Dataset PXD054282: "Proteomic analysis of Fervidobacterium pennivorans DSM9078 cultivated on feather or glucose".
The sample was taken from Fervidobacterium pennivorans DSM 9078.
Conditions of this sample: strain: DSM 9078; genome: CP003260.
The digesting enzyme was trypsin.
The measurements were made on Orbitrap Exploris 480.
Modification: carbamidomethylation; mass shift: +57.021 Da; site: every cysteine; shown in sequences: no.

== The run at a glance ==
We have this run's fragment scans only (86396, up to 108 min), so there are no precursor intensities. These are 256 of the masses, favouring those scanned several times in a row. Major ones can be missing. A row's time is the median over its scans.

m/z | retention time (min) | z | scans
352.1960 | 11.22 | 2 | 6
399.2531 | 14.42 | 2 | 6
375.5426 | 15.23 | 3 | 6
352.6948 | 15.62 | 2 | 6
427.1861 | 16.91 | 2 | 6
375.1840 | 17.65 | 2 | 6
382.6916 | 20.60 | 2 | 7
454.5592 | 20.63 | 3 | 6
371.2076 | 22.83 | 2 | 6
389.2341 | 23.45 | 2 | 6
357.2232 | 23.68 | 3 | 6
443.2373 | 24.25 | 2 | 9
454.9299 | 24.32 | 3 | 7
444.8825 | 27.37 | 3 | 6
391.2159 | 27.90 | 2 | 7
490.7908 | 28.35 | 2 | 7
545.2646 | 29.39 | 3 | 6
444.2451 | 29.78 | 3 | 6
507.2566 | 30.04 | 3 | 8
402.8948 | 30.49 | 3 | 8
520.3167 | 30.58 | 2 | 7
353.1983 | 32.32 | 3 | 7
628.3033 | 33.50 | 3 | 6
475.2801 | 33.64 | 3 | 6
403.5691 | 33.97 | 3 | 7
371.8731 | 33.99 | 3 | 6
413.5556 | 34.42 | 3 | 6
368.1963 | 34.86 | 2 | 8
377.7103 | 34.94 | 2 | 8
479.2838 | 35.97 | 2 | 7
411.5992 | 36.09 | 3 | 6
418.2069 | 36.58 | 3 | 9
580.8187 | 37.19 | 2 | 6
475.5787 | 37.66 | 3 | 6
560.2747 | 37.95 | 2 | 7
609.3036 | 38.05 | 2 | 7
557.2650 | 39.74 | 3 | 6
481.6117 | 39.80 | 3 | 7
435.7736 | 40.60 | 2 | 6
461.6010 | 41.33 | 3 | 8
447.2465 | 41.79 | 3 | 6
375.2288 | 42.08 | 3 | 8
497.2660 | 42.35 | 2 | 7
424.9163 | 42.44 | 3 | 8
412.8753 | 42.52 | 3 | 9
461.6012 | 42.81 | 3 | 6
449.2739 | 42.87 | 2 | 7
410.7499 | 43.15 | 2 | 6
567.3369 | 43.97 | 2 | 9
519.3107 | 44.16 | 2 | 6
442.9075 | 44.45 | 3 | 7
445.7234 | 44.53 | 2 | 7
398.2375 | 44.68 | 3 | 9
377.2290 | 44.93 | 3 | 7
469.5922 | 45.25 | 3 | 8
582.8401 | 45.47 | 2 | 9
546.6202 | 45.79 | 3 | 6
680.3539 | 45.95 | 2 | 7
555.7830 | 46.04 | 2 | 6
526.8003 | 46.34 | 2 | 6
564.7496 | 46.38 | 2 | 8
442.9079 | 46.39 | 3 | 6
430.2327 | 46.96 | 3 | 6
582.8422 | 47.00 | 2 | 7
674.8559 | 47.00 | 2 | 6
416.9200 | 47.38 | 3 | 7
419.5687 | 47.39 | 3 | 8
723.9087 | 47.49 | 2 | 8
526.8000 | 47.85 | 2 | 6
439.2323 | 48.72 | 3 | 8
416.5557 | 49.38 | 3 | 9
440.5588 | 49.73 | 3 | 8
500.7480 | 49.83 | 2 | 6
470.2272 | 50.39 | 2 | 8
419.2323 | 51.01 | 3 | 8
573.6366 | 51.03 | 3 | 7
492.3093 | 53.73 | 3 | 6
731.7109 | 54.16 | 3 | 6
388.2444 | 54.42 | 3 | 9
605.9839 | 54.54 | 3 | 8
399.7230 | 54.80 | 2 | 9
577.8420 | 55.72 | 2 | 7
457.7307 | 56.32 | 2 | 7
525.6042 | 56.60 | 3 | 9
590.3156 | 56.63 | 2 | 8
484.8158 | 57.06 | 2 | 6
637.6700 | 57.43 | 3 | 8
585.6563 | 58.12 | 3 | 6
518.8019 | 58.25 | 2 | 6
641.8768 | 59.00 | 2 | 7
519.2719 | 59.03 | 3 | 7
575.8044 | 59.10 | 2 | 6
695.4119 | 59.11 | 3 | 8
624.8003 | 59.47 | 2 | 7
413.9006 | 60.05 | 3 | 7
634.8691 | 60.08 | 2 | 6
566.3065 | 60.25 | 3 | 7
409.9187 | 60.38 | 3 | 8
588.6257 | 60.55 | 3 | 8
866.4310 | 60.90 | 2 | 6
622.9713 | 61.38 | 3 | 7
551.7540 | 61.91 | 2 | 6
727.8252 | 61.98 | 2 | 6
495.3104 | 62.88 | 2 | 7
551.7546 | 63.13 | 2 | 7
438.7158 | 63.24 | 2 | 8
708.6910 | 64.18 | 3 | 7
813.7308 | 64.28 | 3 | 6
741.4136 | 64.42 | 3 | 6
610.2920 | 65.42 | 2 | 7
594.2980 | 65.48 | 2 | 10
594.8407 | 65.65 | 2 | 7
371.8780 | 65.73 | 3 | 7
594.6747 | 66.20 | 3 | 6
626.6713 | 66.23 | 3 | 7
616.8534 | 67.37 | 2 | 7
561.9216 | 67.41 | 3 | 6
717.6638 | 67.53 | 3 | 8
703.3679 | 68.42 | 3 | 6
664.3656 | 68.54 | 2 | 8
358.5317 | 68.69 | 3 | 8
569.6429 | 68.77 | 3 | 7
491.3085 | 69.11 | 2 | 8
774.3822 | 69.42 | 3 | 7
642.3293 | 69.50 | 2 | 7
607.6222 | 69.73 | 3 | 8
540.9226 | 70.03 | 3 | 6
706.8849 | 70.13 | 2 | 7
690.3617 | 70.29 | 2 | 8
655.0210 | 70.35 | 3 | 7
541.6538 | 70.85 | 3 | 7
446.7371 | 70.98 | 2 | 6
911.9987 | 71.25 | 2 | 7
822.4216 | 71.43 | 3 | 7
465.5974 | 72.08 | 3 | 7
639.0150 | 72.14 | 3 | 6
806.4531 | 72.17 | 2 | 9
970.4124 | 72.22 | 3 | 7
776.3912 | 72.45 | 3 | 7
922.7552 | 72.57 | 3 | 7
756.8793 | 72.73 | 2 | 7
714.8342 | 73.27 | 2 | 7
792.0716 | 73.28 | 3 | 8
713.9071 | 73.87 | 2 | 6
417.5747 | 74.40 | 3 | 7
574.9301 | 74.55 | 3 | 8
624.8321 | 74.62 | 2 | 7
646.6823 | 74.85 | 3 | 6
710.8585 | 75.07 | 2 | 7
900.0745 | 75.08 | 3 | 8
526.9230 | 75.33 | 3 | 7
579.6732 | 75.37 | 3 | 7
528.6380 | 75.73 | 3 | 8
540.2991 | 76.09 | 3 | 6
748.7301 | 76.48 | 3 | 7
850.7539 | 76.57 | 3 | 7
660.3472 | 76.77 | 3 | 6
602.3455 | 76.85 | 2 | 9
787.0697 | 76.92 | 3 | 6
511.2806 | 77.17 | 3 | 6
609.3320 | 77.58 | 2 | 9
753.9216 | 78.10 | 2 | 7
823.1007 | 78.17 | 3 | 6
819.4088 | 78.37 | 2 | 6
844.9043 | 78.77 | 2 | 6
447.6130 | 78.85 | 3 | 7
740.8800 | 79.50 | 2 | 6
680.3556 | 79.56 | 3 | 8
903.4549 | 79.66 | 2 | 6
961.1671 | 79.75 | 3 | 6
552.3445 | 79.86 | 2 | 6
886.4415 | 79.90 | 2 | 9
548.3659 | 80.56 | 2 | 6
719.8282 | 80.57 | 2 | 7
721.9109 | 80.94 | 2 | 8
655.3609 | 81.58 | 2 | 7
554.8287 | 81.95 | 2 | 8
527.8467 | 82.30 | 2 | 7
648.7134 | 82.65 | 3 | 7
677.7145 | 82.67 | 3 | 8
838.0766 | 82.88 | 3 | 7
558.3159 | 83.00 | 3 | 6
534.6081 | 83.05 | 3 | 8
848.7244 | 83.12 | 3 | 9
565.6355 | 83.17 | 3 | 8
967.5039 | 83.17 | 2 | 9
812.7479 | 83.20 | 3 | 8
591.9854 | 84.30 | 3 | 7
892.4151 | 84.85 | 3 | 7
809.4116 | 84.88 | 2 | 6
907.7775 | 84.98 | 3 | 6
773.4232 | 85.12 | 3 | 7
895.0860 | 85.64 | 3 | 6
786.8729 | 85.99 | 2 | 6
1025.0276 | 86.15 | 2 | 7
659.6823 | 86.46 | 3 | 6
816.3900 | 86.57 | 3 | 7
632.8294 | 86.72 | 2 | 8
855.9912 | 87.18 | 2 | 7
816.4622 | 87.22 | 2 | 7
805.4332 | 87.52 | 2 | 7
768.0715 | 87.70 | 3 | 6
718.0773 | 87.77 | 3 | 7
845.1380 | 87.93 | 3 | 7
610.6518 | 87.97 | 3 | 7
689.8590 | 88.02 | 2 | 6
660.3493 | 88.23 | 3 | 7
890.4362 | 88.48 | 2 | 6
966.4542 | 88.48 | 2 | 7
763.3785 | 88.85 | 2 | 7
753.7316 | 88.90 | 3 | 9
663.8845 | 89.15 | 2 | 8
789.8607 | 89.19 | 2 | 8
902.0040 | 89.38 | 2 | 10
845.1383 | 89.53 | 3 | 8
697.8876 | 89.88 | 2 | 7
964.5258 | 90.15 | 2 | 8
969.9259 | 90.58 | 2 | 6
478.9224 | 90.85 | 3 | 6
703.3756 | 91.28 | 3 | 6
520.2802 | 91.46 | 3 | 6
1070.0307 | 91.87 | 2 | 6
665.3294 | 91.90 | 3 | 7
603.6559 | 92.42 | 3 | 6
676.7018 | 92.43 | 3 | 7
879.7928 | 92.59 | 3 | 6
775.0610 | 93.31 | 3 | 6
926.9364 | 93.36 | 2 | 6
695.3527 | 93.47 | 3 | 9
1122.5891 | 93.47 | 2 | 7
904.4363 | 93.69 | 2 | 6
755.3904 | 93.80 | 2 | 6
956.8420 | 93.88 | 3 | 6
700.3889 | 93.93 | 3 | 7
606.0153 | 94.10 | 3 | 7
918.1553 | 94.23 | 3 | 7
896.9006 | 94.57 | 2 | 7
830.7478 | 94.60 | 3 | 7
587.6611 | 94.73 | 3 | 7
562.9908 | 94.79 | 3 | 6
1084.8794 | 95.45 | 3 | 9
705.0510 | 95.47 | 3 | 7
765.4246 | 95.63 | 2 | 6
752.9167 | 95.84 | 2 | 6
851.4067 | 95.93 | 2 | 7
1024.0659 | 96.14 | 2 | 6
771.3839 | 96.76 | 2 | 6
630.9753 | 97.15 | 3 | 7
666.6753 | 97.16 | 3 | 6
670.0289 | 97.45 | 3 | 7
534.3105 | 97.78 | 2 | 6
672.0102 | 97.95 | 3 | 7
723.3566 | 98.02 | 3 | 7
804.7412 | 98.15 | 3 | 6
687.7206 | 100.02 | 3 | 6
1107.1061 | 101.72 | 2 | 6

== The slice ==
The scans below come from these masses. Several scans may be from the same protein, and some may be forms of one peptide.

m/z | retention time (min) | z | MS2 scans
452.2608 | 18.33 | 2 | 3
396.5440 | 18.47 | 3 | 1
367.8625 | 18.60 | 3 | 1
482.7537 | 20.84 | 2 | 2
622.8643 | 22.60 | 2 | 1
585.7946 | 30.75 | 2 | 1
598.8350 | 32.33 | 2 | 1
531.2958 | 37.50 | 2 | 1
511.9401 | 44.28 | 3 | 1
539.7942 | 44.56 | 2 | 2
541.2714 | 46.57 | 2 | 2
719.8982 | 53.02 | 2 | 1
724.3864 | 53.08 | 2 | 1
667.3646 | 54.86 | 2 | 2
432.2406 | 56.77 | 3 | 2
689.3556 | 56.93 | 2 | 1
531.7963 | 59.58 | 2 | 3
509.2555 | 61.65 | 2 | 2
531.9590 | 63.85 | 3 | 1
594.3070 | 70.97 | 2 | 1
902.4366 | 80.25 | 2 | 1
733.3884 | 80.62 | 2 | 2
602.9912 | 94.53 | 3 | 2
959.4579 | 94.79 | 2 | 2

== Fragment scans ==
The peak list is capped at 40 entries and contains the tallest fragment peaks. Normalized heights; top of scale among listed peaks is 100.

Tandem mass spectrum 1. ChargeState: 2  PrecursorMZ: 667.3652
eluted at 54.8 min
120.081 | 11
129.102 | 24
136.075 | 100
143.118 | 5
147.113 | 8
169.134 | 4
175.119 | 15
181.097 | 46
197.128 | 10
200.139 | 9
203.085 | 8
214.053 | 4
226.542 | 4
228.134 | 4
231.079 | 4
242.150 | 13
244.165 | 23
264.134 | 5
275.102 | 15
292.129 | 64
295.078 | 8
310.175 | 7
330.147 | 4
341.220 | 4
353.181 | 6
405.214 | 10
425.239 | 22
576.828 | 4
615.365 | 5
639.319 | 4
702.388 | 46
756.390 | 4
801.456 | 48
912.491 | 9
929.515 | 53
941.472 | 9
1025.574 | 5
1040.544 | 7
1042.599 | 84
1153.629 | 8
Fragment assignments:
* 175.119 = y1
* 702.388 = y6
* 801.456 = y7
* 929.515 = y8
* 1042.599 = y9
* 292.129 = b2
* 405.214 = b3
* 912.491 = y8-NH3
* 1025.574 = y9-NH3
* 1153.629 = y10-NH3
* 576.828 = y10-H2O^2
* 275.102 = b2-NH3
* 264.134 = a2
* 200.139 = internal QV-CO
* 228.134 = internal QV
* 242.150 = internal QL
* 341.220 = internal LQV
* 136.075 = imm(Y)
First choice: YQLQVSNNLVR
Confidence in the match: almost certain

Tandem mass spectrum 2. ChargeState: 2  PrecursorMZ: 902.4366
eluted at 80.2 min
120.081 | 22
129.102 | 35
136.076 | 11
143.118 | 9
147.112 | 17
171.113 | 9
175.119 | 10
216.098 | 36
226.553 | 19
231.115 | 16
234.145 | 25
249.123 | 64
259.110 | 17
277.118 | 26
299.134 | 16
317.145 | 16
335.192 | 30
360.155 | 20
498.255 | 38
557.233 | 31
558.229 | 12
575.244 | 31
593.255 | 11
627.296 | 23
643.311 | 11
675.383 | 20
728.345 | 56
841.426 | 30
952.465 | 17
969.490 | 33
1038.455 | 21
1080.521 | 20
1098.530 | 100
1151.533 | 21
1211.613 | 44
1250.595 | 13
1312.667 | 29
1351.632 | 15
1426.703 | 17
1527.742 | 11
Fragment assignments:
* 147.112 = y1
* 234.145 = y2
* 335.192 = y3
* 498.255 = y4
* 627.296 = y5
* 728.345 = y6
* 841.426 = y7
* 969.490 = y8
* 1098.530 = y9
* 1211.613 = y10
* 1312.667 = y11
* 1426.703 = y12
* 1527.742 = y13
* 277.118 = b2
* 593.255 = b5
* 129.102 = y1-H2O
* 952.465 = y8-NH3
* 1080.521 = y9-H2O
* 259.110 = b2-H2O
* 360.155 = b3-H2O
* 575.244 = b5-H2O
* 249.123 = a2
* 216.098 = internal TN
* 299.134 = internal TNT-H2O
* 317.145 = internal TNT
* 120.081 = imm(F)
* 136.076 = imm(Y)
First choice: EFTNTIEQITEYTSK
Confidence in the match: almost certain

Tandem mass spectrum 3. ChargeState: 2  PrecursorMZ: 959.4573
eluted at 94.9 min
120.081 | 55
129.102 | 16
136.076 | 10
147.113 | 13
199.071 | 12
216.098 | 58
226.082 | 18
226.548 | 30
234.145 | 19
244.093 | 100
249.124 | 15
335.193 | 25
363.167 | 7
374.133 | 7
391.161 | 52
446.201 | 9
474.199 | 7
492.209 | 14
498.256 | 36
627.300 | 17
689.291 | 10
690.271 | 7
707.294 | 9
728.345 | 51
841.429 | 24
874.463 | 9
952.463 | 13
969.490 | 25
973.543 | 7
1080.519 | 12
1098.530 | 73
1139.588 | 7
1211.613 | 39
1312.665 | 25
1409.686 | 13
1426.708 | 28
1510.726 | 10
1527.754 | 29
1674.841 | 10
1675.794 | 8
Relative to scan 2, the neutral mass is about 114.04 Da heavier. Shared peaks include scan 2's y6, y7, y8, y9, y10, y11, y12 and y13. Shifted by that mass: scan 2's b2 to 391.161 (b3 here), b5 to 707.294 (b6 here).
Fragment assignments:
* 147.113 = y1
* 234.145 = y2
* 335.193 = y3
* 498.256 = y4
* 627.300 = y5
* 728.345 = y6
* 841.429 = y7
* 969.490 = y8
* 1098.530 = y9
* 1211.613 = y10
* 1312.665 = y11
* 1426.708 = y12
* 1527.754 = y13
* 244.093 = b2
* 391.161 = b3
* 492.209 = b4
* 707.294 = b6
* 129.102 = y1-H2O
* 952.463 = y8-NH3
* 1080.519 = y9-H2O
* 1409.686 = y12-NH3
* 1510.726 = y13-NH3
* 226.082 = b2-H2O
* 374.133 = b3-NH3
* 474.199 = b4-H2O
* 689.291 = b6-H2O
* 690.271 = b6-NH3
* 216.098 = a2
* 363.167 = a3
* 249.124 = internal FT
* 120.081 = imm(F)
* 136.076 = imm(Y)
First choice: NEFTNTIEQITEYTSK
Confidence in the match: almost certain

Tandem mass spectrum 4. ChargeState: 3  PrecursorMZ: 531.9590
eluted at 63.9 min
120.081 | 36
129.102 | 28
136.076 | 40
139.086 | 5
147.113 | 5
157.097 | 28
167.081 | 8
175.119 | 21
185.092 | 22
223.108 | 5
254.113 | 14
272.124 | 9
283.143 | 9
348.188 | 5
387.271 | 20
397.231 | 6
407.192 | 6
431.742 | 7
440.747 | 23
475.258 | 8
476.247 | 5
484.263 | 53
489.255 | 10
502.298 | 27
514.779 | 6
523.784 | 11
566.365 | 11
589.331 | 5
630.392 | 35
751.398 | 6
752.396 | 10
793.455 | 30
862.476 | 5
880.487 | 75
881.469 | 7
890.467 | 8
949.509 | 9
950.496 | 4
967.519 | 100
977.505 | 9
Fragment assignments: no ion series assigned
First choice: no peptide assigned

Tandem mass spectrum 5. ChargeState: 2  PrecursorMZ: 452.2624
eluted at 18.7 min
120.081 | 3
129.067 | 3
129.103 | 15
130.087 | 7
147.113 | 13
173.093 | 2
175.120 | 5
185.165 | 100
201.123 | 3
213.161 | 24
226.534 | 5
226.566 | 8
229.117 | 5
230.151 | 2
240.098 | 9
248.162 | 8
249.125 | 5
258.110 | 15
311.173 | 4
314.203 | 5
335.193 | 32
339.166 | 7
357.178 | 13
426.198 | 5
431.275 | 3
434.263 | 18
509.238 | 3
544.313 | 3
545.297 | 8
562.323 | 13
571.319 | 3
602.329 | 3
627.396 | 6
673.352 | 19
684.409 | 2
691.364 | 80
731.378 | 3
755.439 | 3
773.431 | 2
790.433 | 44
Fragment assignments:
* 147.113 = y1
* 248.162 = y2
* 335.193 = y3
* 434.263 = y4
* 562.323 = y5
* 691.364 = y6
* 790.433 = y7
* 213.161 = b2
* 129.103 = y1-H2O
* 130.087 = y1-NH3
* 230.151 = y2-H2O
* 544.313 = y5-H2O
* 545.297 = y5-NH3
* 673.352 = y6-H2O
* 185.165 = a2
* 201.123 = internal VE-CO
* 229.117 = internal VE
* 240.098 = internal EQ-H2O
* 258.110 = internal EQ
* 339.166 = internal VEQ-H2O
* 357.178 = internal VEQ
First choice: IVEQVSTK
Confidence in the match: almost certain

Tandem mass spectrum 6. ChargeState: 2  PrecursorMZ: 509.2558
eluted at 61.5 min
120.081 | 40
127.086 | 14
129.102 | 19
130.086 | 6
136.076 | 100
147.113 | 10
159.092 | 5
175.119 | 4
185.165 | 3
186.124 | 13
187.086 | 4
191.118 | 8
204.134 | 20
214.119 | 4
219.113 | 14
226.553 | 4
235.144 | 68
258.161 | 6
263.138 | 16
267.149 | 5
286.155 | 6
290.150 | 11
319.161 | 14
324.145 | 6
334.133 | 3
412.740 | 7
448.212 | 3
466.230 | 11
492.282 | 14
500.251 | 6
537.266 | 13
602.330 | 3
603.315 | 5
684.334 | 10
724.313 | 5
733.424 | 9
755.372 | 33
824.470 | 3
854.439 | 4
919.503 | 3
Fragment assignments:
* 147.113 = y1
* 204.134 = y2
* 319.161 = y3
* 466.230 = y4
* 537.266 = y5
* 684.334 = y6
* 755.372 = y7
* 854.439 = y8
* 263.138 = b2
* 129.102 = y1-H2O
* 130.086 = y1-NH3
* 186.124 = y2-H2O
* 235.144 = a2
* 500.251 = precursor-H2O^2
* 191.118 = internal AF-CO
* 219.113 = internal AF
* 290.150 = internal AFA
* 120.081 = imm(F)
* 136.076 = imm(Y)
First choice: YVAFAFDGK
Confidence in the match: almost certain

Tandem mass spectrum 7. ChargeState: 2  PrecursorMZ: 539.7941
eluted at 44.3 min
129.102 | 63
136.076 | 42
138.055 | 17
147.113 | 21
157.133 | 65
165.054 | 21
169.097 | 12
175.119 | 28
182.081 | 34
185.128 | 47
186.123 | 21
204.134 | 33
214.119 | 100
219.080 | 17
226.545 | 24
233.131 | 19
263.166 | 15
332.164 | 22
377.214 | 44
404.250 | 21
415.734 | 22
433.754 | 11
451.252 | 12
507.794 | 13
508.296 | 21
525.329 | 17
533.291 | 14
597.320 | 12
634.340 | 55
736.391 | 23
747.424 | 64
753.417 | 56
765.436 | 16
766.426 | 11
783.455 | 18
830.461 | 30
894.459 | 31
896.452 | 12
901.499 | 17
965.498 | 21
Fragment assignments:
* 147.113 = y1
* 204.134 = y2
* 404.250 = y4
* 533.291 = y5
* 634.340 = y6
* 747.424 = y7
* 894.459 = y8
* 965.498 = y9
* 185.128 = b2
* 332.164 = b3
* 129.102 = y1-H2O
* 186.123 = y2-H2O
* 830.461 = y8-CH4SO
* 901.499 = y9-CH4SO
* 157.133 = a2
* 507.794 = precursor-CH4SO^2
First choice: LAM[Oxidation]LTESLGK
Confidence in the match: almost certain

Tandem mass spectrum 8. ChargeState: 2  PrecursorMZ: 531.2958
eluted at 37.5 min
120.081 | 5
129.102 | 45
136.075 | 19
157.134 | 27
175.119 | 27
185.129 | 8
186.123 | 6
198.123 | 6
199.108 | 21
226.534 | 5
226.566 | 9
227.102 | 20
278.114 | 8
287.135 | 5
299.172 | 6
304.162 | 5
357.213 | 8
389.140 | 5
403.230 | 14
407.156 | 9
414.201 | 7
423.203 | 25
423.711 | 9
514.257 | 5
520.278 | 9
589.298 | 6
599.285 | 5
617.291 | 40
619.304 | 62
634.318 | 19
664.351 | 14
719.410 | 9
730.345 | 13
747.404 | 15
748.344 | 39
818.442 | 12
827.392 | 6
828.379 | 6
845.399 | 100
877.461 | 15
Fragment assignments:
* 664.351 = y6
* 877.461 = y8
* 185.129 = b2
* 299.172 = b3
* 129.102 = y1-H2O
* 157.134 = a2
First choice: AINVSIETSK
Confidence in the match: about even

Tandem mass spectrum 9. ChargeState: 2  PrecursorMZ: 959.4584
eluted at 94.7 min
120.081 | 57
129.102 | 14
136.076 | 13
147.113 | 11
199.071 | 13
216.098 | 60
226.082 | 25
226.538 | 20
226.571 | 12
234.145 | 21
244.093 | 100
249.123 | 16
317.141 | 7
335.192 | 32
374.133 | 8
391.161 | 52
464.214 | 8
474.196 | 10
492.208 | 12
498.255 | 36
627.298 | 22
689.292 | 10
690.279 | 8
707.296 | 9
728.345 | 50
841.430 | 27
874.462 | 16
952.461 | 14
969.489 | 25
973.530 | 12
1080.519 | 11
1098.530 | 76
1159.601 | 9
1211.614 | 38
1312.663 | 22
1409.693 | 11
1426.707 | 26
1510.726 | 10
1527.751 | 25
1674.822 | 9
Same precursor as scan 3 and at about the same time. Recurring here: scan 3's y6, y7, y8, y9, y10, y11, y12 and y13.
Fragment assignments:
* 147.113 = y1
* 234.145 = y2
* 335.192 = y3
* 498.255 = y4
* 627.298 = y5
* 728.345 = y6
* 841.430 = y7
* 969.489 = y8
* 1098.530 = y9
* 1211.614 = y10
* 1312.663 = y11
* 1426.707 = y12
* 1527.751 = y13
* 1674.822 = y14
* 244.093 = b2
* 391.161 = b3
* 492.208 = b4
* 707.296 = b6
* 129.102 = y1-H2O
* 952.461 = y8-NH3
* 1080.519 = y9-H2O
* 1510.726 = y13-NH3
* 226.082 = b2-H2O
* 374.133 = b3-NH3
* 474.196 = b4-H2O
* 689.292 = b6-H2O
* 690.279 = b6-NH3
* 216.098 = a2
* 464.214 = a4
* 249.123 = internal FT
* 120.081 = imm(F)
* 136.076 = imm(Y)
First choice: NEFTNTIEQITEYTSK
Confidence in the match: almost certain

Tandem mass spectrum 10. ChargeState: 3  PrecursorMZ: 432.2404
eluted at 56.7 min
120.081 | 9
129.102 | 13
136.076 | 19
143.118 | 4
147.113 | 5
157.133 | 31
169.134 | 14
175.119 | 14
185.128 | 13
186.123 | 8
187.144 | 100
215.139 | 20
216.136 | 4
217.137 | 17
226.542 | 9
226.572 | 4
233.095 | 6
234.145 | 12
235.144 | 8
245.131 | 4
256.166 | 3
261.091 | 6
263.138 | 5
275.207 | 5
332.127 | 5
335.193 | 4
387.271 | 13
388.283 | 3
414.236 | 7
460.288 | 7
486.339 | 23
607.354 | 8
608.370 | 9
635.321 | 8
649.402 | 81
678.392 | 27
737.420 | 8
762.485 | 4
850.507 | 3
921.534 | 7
Fragment assignments:
* 147.113 = y1
* 275.207 = y2
* 608.370 = y5
* 737.420 = y6
* 850.507 = y7
* 921.534 = y8
* 245.131 = b2
* 129.102 = y1-H2O
* 217.137 = a2
* 136.076 = imm(Y)
First choice: IMEAIEGYIKK
Confidence in the match: highly likely
Likely also present: TLYVVLR, charge 2, m/z 432.27; its peaks: y1 175.119, b2 215.139, y3 387.271, y4 486.339, y5 649.402, y6 762.485

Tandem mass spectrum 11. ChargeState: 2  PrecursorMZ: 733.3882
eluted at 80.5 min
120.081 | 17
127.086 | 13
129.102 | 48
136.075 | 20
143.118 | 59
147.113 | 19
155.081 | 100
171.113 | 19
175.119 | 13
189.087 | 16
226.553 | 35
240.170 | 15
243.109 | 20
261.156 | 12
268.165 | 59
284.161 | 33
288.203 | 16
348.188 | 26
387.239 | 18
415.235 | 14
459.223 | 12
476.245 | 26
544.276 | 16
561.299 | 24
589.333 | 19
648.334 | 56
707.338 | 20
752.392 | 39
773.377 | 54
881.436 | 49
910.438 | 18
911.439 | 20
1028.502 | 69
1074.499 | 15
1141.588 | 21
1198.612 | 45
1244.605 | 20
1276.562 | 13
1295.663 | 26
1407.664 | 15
Fragment assignments:
* 147.113 = y1
* 261.156 = y2
* 348.188 = y3
* 476.245 = y4
* 589.333 = y5
* 752.392 = y6
* 881.436 = y7
* 1028.502 = y8
* 1141.588 = y9
* 1198.612 = y10
* 1295.663 = y11
* 648.334 = y11^2
* 171.113 = b2
* 268.165 = b3
* 129.102 = y1-H2O
* 459.223 = y4-NH3
* 143.118 = a2
* 240.170 = a3
* 127.086 = internal PG-CO
* 155.081 = internal PG
* 415.235 = internal PGLF
* 544.276 = internal PGLFE
* 707.338 = internal PGLFEY
* 120.081 = imm(F)
* 136.075 = imm(Y)
First choice: AVPGLFEYIQSNK
Confidence in the match: almost certain

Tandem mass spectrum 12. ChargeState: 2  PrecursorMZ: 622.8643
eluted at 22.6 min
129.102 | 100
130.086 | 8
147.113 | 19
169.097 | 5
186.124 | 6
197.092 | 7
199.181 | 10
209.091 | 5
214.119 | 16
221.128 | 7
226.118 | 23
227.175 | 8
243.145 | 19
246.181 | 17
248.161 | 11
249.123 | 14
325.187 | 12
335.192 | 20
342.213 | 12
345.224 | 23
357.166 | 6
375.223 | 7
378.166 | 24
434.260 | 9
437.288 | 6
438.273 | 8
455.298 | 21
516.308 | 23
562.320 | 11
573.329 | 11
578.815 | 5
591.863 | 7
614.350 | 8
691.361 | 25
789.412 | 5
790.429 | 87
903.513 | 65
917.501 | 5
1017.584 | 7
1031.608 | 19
Compared with scan 5, the neutral mass is about 341.20 Da heavier. The peaks in common include that scan's y1, y2, y3, y4, y5, y6 and y7.
Fragment assignments:
* 147.113 = y1
* 248.161 = y2
* 335.192 = y3
* 434.260 = y4
* 562.320 = y5
* 691.361 = y6
* 790.429 = y7
* 903.513 = y8
* 1031.608 = y9
* 516.308 = y9^2
* 573.329 = y10^2
* 214.119 = b2
* 342.213 = b3
* 455.298 = b4
* 129.102 = y1-H2O
* 130.086 = y1-NH3
* 197.092 = b2-NH3
* 325.187 = b3-NH3
* 437.288 = b4-H2O
* 438.273 = b4-NH3
* 186.124 = a2
* 614.350 = precursor-NH3^2
* 243.145 = internal NK
First choice: VNKIVEQVSTK
Confidence in the match: almost certain

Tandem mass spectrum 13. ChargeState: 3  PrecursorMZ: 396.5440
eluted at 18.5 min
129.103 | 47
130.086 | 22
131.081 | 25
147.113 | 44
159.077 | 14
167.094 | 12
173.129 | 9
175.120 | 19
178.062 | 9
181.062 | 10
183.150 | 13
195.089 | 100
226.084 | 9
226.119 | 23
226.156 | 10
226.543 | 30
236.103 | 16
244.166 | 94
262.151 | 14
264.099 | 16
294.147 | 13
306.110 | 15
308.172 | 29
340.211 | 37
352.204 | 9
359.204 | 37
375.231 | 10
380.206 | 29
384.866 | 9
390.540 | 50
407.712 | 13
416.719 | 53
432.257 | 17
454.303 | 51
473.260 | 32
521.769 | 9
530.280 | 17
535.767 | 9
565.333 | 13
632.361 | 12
Fragment assignments:
* 175.120 = y1
* 262.151 = y2
* 375.231 = y3
* 432.257 = y4
* 359.204 = y6^2
* 416.719 = y7^2
* 473.260 = y8^2
* 530.280 = y9^2
* 407.712 = y7-H2O^2
* 521.769 = y9-NH3^2
* 226.084 = b2-NH3
* 390.540 = precursor-H2O^3
First choice: QNIDREGLSR
Confidence in the match: almost certain

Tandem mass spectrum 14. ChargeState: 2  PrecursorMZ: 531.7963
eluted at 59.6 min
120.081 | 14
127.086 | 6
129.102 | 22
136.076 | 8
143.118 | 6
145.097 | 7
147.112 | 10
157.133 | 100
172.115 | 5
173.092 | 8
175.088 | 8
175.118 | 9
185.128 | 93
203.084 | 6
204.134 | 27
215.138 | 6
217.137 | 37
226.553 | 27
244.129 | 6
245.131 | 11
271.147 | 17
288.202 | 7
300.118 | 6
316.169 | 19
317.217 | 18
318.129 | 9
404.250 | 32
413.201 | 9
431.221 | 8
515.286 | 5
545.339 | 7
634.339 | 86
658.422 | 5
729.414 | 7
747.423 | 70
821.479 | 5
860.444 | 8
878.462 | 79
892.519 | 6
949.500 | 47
Relative to scan 7, this peptide measures about 16.00 Da lighter. Recurring here: that scan's b2, y1, y2, y4, y6 and y7. Shifted by that mass: scan 7's b3 to 316.169, y8 to 878.462, y9 to 949.500.
Fragment assignments:
* 147.112 = y1
* 204.134 = y2
* 317.217 = y3
* 404.250 = y4
* 634.339 = y6
* 747.423 = y7
* 878.462 = y8
* 949.500 = y9
* 185.128 = b2
* 316.169 = b3
* 129.102 = y1-H2O
* 515.286 = y5-H2O
* 729.414 = y7-H2O
* 431.221 = y8-NH3^2
* 157.133 = a2
* 175.088 = internal AM-CO
* 203.084 = internal AM
* 215.138 = internal LT
* 217.137 = internal ML-CO
* 245.131 = internal ML
* 300.118 = internal TES-H2O
* 318.129 = internal TES
First choice: LAMLTESLGK
Confidence in the match: almost certain

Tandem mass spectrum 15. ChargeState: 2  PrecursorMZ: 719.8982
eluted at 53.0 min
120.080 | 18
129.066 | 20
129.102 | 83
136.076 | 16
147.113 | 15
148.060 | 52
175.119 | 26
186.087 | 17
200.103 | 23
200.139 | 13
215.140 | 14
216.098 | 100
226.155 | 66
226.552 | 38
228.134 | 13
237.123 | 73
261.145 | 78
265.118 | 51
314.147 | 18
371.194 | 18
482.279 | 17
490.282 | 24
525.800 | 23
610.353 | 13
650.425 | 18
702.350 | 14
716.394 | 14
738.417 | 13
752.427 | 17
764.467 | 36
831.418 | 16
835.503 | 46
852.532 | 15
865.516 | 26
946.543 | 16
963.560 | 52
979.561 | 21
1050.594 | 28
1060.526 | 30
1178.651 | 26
Fragment assignments:
* 148.060 = y1
* 261.145 = y2
* 216.098 = b2
* 752.427 = b7
* 865.516 = b8
* 979.561 = b9
* 490.282 = b9^2
* 1050.594 = b10
* 525.800 = b10^2
* 1178.651 = b11
* 371.194 = y3-H2O
* 314.147 = internal NAQ
* 610.353 = internal PITLNA
* 650.425 = internal PKPITL
First choice: TNPKPITLNAQLE
Confidence in the match: almost certain

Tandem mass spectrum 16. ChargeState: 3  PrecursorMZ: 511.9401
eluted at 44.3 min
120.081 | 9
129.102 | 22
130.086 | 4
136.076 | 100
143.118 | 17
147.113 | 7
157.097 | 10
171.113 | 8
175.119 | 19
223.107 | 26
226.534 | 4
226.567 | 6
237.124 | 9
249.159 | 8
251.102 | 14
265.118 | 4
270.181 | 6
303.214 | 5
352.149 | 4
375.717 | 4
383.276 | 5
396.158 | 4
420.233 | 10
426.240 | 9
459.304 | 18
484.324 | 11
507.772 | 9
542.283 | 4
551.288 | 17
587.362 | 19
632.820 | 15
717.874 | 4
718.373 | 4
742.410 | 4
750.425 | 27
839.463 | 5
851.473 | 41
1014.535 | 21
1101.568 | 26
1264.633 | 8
Fragment assignments:
* 175.119 = y1
* 303.214 = y2
* 459.304 = y4
* 587.362 = y5
* 750.425 = y6
* 375.717 = y6^2
* 851.473 = y7
* 426.240 = y7^2
* 1014.535 = y8
* 507.772 = y8^2
* 1101.568 = y9
* 551.288 = y9^2
* 1264.633 = y10
* 632.820 = y10^2
* 717.874 = y12^2
* 157.097 = b2
* 270.181 = b3
* 542.283 = y9-H2O^2
* 129.102 = a2
* 143.118 = internal GI-CO
* 171.113 = internal GI
* 223.107 = internal YS-CO
* 237.124 = internal YT-CO
* 251.102 = internal YS
* 265.118 = internal YT
* 352.149 = internal SYT
* 136.076 = imm(Y)
* 718.373 = y12^2 13C
First choice: VGIYSYTYQGVKR
Confidence in the match: almost certain

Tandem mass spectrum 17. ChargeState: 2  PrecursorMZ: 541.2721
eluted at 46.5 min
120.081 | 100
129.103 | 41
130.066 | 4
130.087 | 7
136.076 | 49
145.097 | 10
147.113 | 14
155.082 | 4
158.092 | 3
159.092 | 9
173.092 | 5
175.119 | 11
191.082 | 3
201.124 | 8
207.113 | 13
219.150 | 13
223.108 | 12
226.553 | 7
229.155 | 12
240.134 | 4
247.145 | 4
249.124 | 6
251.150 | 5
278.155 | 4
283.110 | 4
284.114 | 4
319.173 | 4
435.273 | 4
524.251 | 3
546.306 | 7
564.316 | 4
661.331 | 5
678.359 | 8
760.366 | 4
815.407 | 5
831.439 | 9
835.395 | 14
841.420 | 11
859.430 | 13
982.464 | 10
Fragment assignments:
* 223.108 = y2
* 835.395 = y7
* 982.464 = y8
* 247.145 = b2
* 661.331 = b5
* 859.430 = b7
* 841.420 = b7-H2O
* 219.150 = a2
* 831.439 = a7
* 120.081 = imm(F)
First choice: VFEREPTFG
Confidence in the match: highly likely

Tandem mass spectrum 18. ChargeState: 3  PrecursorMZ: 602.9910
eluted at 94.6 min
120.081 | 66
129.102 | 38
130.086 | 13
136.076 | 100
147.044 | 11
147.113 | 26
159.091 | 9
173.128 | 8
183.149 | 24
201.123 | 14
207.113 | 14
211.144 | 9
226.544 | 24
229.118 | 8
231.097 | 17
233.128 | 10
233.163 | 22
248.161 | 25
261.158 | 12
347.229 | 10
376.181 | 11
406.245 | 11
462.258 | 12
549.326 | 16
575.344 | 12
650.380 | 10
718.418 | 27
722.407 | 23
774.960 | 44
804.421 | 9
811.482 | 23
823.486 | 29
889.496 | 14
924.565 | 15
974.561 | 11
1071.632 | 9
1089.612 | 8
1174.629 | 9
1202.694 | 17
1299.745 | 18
Fragment assignments:
* 147.113 = y1
* 804.421 = y8
* 1202.694 = y12
* 129.102 = y1-H2O
* 130.086 = y1-NH3
* 207.113 = a2
* 120.081 = imm(F)
First choice: SFLQEVVSITNAGVSQK
Confidence in the match: about even
Likely also present: YPLSRPLFIFIDVTK, charge 3, m/z 603.68; its peaks: y2 248.161, y3 347.229, y4 462.258, y5 575.344, y6 722.407

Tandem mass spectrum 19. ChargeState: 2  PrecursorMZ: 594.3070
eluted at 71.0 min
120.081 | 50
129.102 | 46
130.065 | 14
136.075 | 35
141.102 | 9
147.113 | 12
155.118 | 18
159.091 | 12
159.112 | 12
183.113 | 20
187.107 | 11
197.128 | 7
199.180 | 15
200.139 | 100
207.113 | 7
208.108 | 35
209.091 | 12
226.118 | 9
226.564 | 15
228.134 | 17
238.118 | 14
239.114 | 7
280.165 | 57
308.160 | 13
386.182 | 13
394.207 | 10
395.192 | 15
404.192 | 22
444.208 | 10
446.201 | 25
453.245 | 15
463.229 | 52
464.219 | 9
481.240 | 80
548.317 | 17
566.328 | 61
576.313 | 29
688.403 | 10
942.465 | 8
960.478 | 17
Fragment assignments:
* 404.192 = y3
* 960.478 = y8
* 228.134 = b2
* 444.208 = b4
* 386.182 = y3-H2O
* 942.465 = y8-H2O
* 200.139 = a2
* 120.081 = imm(F)
First choice: NISENIIHTF
Confidence in the match: about even

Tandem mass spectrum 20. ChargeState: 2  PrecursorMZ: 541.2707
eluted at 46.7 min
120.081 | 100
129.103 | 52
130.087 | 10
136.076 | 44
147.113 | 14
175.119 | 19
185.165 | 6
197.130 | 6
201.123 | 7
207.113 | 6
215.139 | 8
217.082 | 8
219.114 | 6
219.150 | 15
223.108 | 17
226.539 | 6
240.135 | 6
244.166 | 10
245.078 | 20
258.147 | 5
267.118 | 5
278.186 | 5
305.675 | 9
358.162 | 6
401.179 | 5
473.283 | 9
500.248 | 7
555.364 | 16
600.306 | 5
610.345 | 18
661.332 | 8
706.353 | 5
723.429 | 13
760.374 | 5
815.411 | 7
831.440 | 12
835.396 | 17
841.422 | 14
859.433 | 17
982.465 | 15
The same precursor as scan 17 and at about the same time. Recurring here: that scan's b5, b7, y2, y7 and y8.
Fragment assignments:
* 223.108 = y2
* 706.353 = y6
* 835.396 = y7
* 982.465 = y8
* 661.332 = b5
* 859.433 = b7
* 841.422 = b7-H2O
* 219.150 = a2
* 831.440 = a7
* 120.081 = imm(F)
First choice: VFEREPTFG
Confidence in the match: almost certain

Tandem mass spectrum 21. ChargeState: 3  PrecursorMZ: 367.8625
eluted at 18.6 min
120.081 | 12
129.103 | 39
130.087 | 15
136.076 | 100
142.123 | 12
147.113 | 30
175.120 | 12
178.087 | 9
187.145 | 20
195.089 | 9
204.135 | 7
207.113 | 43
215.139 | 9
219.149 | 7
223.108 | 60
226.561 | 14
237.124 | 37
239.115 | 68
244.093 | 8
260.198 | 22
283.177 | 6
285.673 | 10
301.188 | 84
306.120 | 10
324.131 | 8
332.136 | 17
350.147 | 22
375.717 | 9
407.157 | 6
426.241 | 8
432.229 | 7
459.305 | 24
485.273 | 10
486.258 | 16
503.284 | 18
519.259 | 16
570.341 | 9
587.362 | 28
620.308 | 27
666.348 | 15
Against scan 16, this peptide measures about 432.23 Da lighter. The peaks in common include scan 16's y1, y4, y5, y6^2 and y7^2.
Fragment assignments:
* 175.120 = y1
* 459.305 = y4
* 587.362 = y5
* 375.717 = y6^2
* 426.241 = y7^2
* 570.341 = y5-NH3
* 285.673 = y5-NH3^2
* 223.108 = a2
* 136.076 = imm(Y)
First choice: SYTYQGVKR
Confidence in the match: more likely than not
Not ruled out: QDEILENLK - less likely

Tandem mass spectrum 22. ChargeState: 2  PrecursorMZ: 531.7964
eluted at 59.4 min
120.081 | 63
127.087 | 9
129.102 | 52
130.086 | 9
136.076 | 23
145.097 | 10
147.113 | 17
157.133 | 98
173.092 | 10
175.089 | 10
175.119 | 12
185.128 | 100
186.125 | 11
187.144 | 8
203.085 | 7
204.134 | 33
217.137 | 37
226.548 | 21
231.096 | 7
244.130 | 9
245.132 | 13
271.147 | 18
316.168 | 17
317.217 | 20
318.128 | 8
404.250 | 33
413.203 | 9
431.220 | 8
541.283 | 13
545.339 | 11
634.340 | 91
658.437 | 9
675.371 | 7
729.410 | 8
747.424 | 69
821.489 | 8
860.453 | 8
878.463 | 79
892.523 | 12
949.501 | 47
The same precursor as scan 14 and at about the same time. Shared peaks include that scan's y1, y2, y3, y4, y6, y7, y8 and y9.
Fragment assignments:
* 147.113 = y1
* 204.134 = y2
* 317.217 = y3
* 404.250 = y4
* 634.340 = y6
* 747.424 = y7
* 878.463 = y8
* 949.501 = y9
* 185.128 = b2
* 316.168 = b3
* 129.102 = y1-H2O
* 130.086 = y1-NH3
* 186.125 = y2-H2O
* 729.410 = y7-H2O
* 860.453 = y8-H2O
* 431.220 = y8-NH3^2
* 157.133 = a2
* 175.089 = internal AM-CO
* 203.085 = internal AM
* 217.137 = internal ML-CO
* 231.096 = internal TE
* 245.132 = internal ML
* 318.128 = internal TES
First choice: LAMLTESLGK
Confidence in the match: almost certain

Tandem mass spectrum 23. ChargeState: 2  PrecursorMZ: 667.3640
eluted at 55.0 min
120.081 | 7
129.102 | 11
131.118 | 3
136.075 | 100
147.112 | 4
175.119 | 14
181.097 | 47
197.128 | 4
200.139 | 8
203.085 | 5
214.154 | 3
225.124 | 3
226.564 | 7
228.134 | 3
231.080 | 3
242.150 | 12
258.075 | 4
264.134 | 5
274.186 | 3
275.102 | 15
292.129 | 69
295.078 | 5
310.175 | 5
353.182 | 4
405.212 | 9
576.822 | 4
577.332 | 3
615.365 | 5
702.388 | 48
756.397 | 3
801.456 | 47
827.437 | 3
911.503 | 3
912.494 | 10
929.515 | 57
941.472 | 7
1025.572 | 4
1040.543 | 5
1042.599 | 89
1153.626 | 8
The same precursor as scan 1 and at about the same time. Recurring here: that scan's b2, b3, y1, y6, y7, y8 and y9.
Fragment assignments:
* 175.119 = y1
* 274.186 = y2
* 702.388 = y6
* 801.456 = y7
* 929.515 = y8
* 1042.599 = y9
* 292.129 = b2
* 405.212 = b3
* 911.503 = y8-H2O
* 912.494 = y8-NH3
* 1025.572 = y9-NH3
* 1153.626 = y10-NH3
* 576.822 = y10-H2O^2
* 275.102 = b2-NH3
* 264.134 = a2
* 200.139 = internal QV-CO
* 214.154 = internal QL-CO
* 228.134 = internal QV
* 242.150 = internal QL
* 136.075 = imm(Y)
First choice: YQLQVSNNLVR
Confidence in the match: almost certain

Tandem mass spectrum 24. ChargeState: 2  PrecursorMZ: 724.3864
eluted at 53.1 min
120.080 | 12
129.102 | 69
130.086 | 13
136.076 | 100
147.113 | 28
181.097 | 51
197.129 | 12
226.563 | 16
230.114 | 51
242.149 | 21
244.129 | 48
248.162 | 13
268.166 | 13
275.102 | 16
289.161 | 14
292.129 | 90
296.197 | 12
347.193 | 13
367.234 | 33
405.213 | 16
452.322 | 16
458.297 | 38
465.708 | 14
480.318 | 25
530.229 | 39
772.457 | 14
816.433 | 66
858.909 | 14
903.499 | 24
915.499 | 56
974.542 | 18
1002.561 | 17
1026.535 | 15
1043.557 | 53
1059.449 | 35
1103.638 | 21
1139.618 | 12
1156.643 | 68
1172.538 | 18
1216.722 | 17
Against scan 1, this peptide measures about 114.04 Da heavier. The peaks in common include scan 1's b2 and b3. Shifted by that mass: scan 1's y1 to 289.161 (y2 here), y6 to 816.433 (y7 here), y7 to 915.499 (y8 here), y8 to 1043.557 (y9 here), y9 to 1156.643 (y10 here).
Fragment assignments:
* 289.161 = y2
* 816.433 = y7
* 915.499 = y8
* 1043.557 = y9
* 1156.643 = y10
* 292.129 = b2
* 405.213 = b3
* 1026.535 = y9-NH3
* 1139.618 = y10-NH3
* 275.102 = b2-NH3
* 242.149 = internal QL
* 136.076 = imm(Y)
First choice: YQLQVSNNLVRN
Confidence in the match: highly likely

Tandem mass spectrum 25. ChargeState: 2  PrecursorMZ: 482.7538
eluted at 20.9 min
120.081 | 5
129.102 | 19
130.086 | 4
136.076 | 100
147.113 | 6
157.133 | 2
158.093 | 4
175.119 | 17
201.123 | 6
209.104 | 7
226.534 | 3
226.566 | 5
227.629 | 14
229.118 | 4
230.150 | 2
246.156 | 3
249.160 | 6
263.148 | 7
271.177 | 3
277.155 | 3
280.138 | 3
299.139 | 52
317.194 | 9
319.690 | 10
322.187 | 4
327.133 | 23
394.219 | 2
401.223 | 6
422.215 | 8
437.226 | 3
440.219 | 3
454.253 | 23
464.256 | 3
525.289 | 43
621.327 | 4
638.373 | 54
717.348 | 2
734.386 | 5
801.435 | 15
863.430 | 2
Fragment assignments:
* 175.119 = y1
* 246.156 = y2
* 317.194 = y3
* 454.253 = y4
* 227.629 = y4^2
* 525.289 = y5
* 263.148 = y5^2
* 638.373 = y6
* 319.690 = y6^2
* 801.435 = y7
* 401.223 = y7^2
* 327.133 = b2
* 440.219 = b3
* 158.093 = y1-NH3
* 437.226 = y4-NH3
* 299.139 = a2
* 209.104 = internal AH
* 249.160 = internal YL-CO
* 277.155 = internal YL
* 280.138 = internal AHA
* 322.187 = internal LAH
* 136.076 = imm(Y)
First choice: YYLAHAAR
Confidence in the match: almost certain

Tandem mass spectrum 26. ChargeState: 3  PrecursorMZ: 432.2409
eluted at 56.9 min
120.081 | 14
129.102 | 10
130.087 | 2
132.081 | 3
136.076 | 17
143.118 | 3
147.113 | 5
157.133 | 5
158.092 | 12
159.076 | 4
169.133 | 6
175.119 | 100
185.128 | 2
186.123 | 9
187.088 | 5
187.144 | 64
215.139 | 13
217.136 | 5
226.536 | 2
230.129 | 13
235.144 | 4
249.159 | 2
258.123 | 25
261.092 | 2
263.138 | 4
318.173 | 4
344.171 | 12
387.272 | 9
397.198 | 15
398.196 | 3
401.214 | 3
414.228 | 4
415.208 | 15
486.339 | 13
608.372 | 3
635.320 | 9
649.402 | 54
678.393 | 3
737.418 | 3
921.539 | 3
Same precursor as scan 10 and at about the same time. Recurring here: scan 10's y1, y5, y6 and y8.
Fragment assignments:
* 147.113 = y1
* 608.372 = y5
* 737.418 = y6
* 921.539 = y8
* 129.102 = y1-H2O
* 130.087 = y1-NH3
* 217.136 = a2
* 136.076 = imm(Y)
First choice: IMEAIEGYIKK
Confidence in the match: highly likely

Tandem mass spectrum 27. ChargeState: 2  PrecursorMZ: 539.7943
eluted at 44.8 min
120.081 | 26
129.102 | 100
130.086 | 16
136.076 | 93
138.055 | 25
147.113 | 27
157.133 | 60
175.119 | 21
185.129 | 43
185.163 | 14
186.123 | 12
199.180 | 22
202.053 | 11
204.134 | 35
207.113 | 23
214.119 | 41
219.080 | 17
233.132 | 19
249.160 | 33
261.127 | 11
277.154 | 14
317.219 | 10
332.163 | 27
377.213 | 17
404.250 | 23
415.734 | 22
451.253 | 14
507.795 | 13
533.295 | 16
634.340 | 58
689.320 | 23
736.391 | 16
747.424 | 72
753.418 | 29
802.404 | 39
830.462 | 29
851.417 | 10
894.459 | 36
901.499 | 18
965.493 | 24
Same precursor as scan 7. The peaks in common include scan 7's y1, y2, y4, y5, y6, y7, y8 and y9.
Fragment assignments:
* 147.113 = y1
* 204.134 = y2
* 317.219 = y3
* 404.250 = y4
* 533.295 = y5
* 634.340 = y6
* 747.424 = y7
* 894.459 = y8
* 965.493 = y9
* 185.129 = b2
* 332.163 = b3
* 129.102 = y1-H2O
* 130.086 = y1-NH3
* 186.123 = y2-H2O
* 830.462 = y8-CH4SO
* 901.499 = y9-CH4SO
* 157.133 = a2
* 507.795 = precursor-CH4SO^2
First choice: LAM[Oxidation]LTESLGK
Confidence in the match: almost certain

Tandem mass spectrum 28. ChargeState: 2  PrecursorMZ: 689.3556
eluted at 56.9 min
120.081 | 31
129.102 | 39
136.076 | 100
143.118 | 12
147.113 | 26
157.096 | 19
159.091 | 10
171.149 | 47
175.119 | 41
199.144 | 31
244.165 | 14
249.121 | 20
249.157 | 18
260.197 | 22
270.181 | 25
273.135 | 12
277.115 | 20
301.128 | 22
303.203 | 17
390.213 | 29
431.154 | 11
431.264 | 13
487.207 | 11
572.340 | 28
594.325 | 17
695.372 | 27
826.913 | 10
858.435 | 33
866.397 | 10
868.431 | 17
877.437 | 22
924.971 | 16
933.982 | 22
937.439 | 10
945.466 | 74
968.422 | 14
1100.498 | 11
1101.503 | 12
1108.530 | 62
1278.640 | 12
Against scan 16, the neutral mass is about 156.10 Da lighter. Recurring here: scan 16's b2 and b3. Shifted by that mass: scan 16's y2 to 147.113 (y1 here), y4 to 303.203 (y3 here), y5 to 431.264 (y4 here), y6 to 594.325 (y5 here), y7 to 695.372 (y6 here).
Fragment assignments:
* 147.113 = y1
* 303.203 = y3
* 431.264 = y4
* 594.325 = y5
* 695.372 = y6
* 858.435 = y7
* 945.466 = y8
* 1108.530 = y9
* 1278.640 = y11
* 157.096 = b2
* 270.181 = b3
* 129.102 = a2
* 136.076 = imm(Y)
First choice: VGIYSYTYQGVK
Confidence in the match: almost certain

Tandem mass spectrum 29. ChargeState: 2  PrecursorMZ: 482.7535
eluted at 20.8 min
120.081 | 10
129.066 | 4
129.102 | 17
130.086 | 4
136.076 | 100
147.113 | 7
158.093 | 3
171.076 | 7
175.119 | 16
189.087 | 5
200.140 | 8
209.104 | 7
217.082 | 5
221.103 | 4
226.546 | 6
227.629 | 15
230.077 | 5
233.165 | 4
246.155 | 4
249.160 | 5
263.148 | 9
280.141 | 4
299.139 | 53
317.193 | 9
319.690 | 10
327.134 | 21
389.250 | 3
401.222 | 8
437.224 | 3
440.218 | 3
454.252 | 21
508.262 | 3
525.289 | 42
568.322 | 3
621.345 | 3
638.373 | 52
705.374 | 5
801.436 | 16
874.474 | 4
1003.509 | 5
The same precursor as scan 25 and at about the same time. Recurring here: that scan's y4, y4^2, y5, y5^2, y6, y6^2, y7 and y7^2.
Fragment assignments:
* 175.119 = y1
* 246.155 = y2
* 317.193 = y3
* 454.252 = y4
* 227.629 = y4^2
* 525.289 = y5
* 263.148 = y5^2
* 638.373 = y6
* 319.690 = y6^2
* 801.436 = y7
* 401.222 = y7^2
* 327.134 = b2
* 440.218 = b3
* 158.093 = y1-NH3
* 437.224 = y4-NH3
* 508.262 = y5-NH3
* 621.345 = y6-NH3
* 299.139 = a2
* 209.104 = internal AH
* 280.141 = internal AHA
* 136.076 = imm(Y)
First choice: YYLAHAAR
Confidence in the match: almost certain

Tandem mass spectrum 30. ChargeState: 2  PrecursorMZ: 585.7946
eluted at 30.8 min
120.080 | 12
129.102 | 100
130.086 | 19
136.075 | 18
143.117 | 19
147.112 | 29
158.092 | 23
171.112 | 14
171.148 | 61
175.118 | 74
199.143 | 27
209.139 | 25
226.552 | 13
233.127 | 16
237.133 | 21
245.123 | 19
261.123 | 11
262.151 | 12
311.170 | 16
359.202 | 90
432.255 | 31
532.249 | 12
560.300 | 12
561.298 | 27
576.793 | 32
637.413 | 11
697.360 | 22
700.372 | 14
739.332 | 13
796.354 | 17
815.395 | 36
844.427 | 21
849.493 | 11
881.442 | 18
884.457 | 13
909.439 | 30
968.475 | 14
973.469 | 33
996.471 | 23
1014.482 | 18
Compared with scan 13, the neutral mass is about 17.04 Da lighter. The peaks in common include scan 13's y1, y2, y4 and y6^2.
Fragment assignments:
* 175.118 = y1
* 262.151 = y2
* 432.255 = y4
* 561.298 = y5
* 359.202 = y6^2
* 739.332 = b6
* 796.354 = b7
* 909.439 = b8
* 996.471 = b9
* 158.092 = y1-NH3
* 245.123 = y2-NH3
* 700.372 = y6-NH3
* 815.395 = y7-NH3
* 311.170 = a3
* 881.442 = a8
* 968.475 = a9
* 576.793 = precursor-H2O^2
* 143.117 = internal GL-CO
* 171.112 = internal GL
First choice: [Gln->pyro-Glu]-QNIDREGLSR
Confidence in the match: almost certain

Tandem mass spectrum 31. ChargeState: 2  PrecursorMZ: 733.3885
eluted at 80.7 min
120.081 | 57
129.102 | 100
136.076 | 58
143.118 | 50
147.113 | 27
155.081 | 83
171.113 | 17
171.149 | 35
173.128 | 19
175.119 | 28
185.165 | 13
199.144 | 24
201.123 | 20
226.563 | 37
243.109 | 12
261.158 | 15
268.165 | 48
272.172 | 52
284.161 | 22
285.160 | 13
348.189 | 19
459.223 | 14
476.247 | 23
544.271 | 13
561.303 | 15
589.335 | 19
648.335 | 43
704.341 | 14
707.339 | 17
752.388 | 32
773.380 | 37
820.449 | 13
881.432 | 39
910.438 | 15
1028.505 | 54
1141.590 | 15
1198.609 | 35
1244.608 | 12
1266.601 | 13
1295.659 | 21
Same precursor as scan 11 and at about the same time. Shared peaks include that scan's y5, y6, y7, y8, y9, y10, y11 and y11^2.
Fragment assignments:
* 147.113 = y1
* 261.158 = y2
* 348.189 = y3
* 476.247 = y4
* 589.335 = y5
* 752.388 = y6
* 881.432 = y7
* 1028.505 = y8
* 1141.590 = y9
* 1198.609 = y10
* 1295.659 = y11
* 648.335 = y11^2
* 171.113 = b2
* 268.165 = b3
* 129.102 = y1-H2O
* 459.223 = y4-NH3
* 143.118 = a2
* 155.081 = internal PG
* 707.339 = internal PGLFEY
* 120.081 = imm(F)
* 136.076 = imm(Y)
First choice: AVPGLFEYIQSNK
Confidence in the match: almost certain

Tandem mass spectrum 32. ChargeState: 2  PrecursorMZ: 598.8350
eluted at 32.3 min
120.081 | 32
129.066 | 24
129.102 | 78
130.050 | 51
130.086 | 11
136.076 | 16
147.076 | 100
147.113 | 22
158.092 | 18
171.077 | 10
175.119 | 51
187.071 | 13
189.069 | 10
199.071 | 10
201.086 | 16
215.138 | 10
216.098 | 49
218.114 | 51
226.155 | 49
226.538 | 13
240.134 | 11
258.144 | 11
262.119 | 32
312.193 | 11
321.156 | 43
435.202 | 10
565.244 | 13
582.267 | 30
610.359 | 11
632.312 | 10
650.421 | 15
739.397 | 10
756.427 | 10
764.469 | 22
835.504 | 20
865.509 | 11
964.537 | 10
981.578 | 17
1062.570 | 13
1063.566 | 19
Fragment assignments:
* 147.076 = y1
* 218.114 = y2
* 756.427 = y7
* 981.578 = y9
* 216.098 = b2
* 865.509 = b8
* 129.066 = y1-H2O
* 130.050 = y1-NH3
* 201.086 = y2-NH3
* 739.397 = y7-NH3
* 964.537 = y9-NH3
* 199.071 = b2-NH3
* 312.193 = internal PIT
* 610.359 = internal PITLNA
* 650.421 = internal PKPITL
First choice: TNPKPITLNAQ
Confidence in the match: almost certain

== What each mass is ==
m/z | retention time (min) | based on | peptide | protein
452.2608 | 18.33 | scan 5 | IVEQVSTK | Methyl-accepting transducer domain-containing protein (H9UD15)
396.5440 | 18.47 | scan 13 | QNIDREGLSR | Methyl-accepting transducer domain-containing protein (H9UD15)
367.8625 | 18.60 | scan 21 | SYTYQGVKR (uncertain) | Methyl-accepting transducer domain-containing protein (H9UD15), if the peptide is right
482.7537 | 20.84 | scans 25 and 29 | YYLAHAAR | Methyl-accepting transducer domain-containing protein (H9UD15)
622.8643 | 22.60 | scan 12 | VNKIVEQVSTK | Methyl-accepting transducer domain-containing protein (H9UD15)
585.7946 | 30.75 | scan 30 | [Gln->pyro-Glu]-QNIDREGLSR | Methyl-accepting transducer domain-containing protein (H9UD15)
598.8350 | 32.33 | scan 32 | TNPKPITLNAQ | cysteine-S-conjugate beta-lyase (H9UA60)
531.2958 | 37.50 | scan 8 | AINVSIETSK (uncertain) | Methyl-accepting transducer domain-containing protein (H9UD15), if the peptide is right
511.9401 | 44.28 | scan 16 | VGIYSYTYQGVKR | Methyl-accepting transducer domain-containing protein (H9UD15)
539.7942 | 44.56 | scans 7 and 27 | LAM[Oxidation]LTESLGK | Methyl-accepting transducer domain-containing protein (H9UD15)
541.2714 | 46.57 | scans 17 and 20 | VFEREPTFG | Methyl-accepting transducer domain-containing protein (H9UD15)
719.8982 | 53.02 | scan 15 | TNPKPITLNAQLE | cysteine-S-conjugate beta-lyase (H9UA60)
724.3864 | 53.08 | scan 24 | YQLQVSNNLVRN | Methyl-accepting transducer domain-containing protein (H9UD15)
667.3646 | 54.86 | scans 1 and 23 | YQLQVSNNLVR | Methyl-accepting transducer domain-containing protein (H9UD15)
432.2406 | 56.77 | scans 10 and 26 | IMEAIEGYIKK | cysteine-S-conjugate beta-lyase (H9UA60)
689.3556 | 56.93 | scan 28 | VGIYSYTYQGVK | Methyl-accepting transducer domain-containing protein (H9UD15)
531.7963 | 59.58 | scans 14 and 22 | LAMLTESLGK | Methyl-accepting transducer domain-containing protein (H9UD15)
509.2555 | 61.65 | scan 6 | YVAFAFDGK | Methyl-accepting transducer domain-containing protein (H9UD15)
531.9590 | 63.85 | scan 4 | no label | -
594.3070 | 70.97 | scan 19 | NISENIIHTF (uncertain) | Methyl-accepting transducer domain-containing protein (H9UD15), if the peptide is right
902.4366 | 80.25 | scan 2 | EFTNTIEQITEYTSK | Methyl-accepting transducer domain-containing protein (H9UD15)
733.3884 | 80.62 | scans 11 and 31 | AVPGLFEYIQSNK | Methyl-accepting transducer domain-containing protein (H9UD15)
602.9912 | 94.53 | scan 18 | SFLQEVVSITNAGVSQK (uncertain) | Methyl-accepting transducer domain-containing protein (H9UD15), if the peptide is right
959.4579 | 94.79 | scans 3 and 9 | NEFTNTIEQITEYTSK | Methyl-accepting transducer domain-containing protein (H9UD15)

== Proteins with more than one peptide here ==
- Scans 1, 2, 3, 5, 6, 7, 9, 11, 12, 13, 14, 16, 17, 20, 22, 23, 24, 25, 27, 28, 29, 30 and 31: 14 peptides of Methyl-accepting transducer domain-containing protein (Ferpe_1331, H9UD15). These scans cover residues 34-44, 62-70, 97-139, 183-194, 249-274 and 300-309 of its 421 residues. Scans 8, 18, 19 and 21 may belong here too.
- Scans 10, 15, 26 and 32: 3 peptides of cysteine-S-conjugate beta-lyase (Ferpe_0257, H9UA60). These scans cover residues 473-496 of its 529 residues.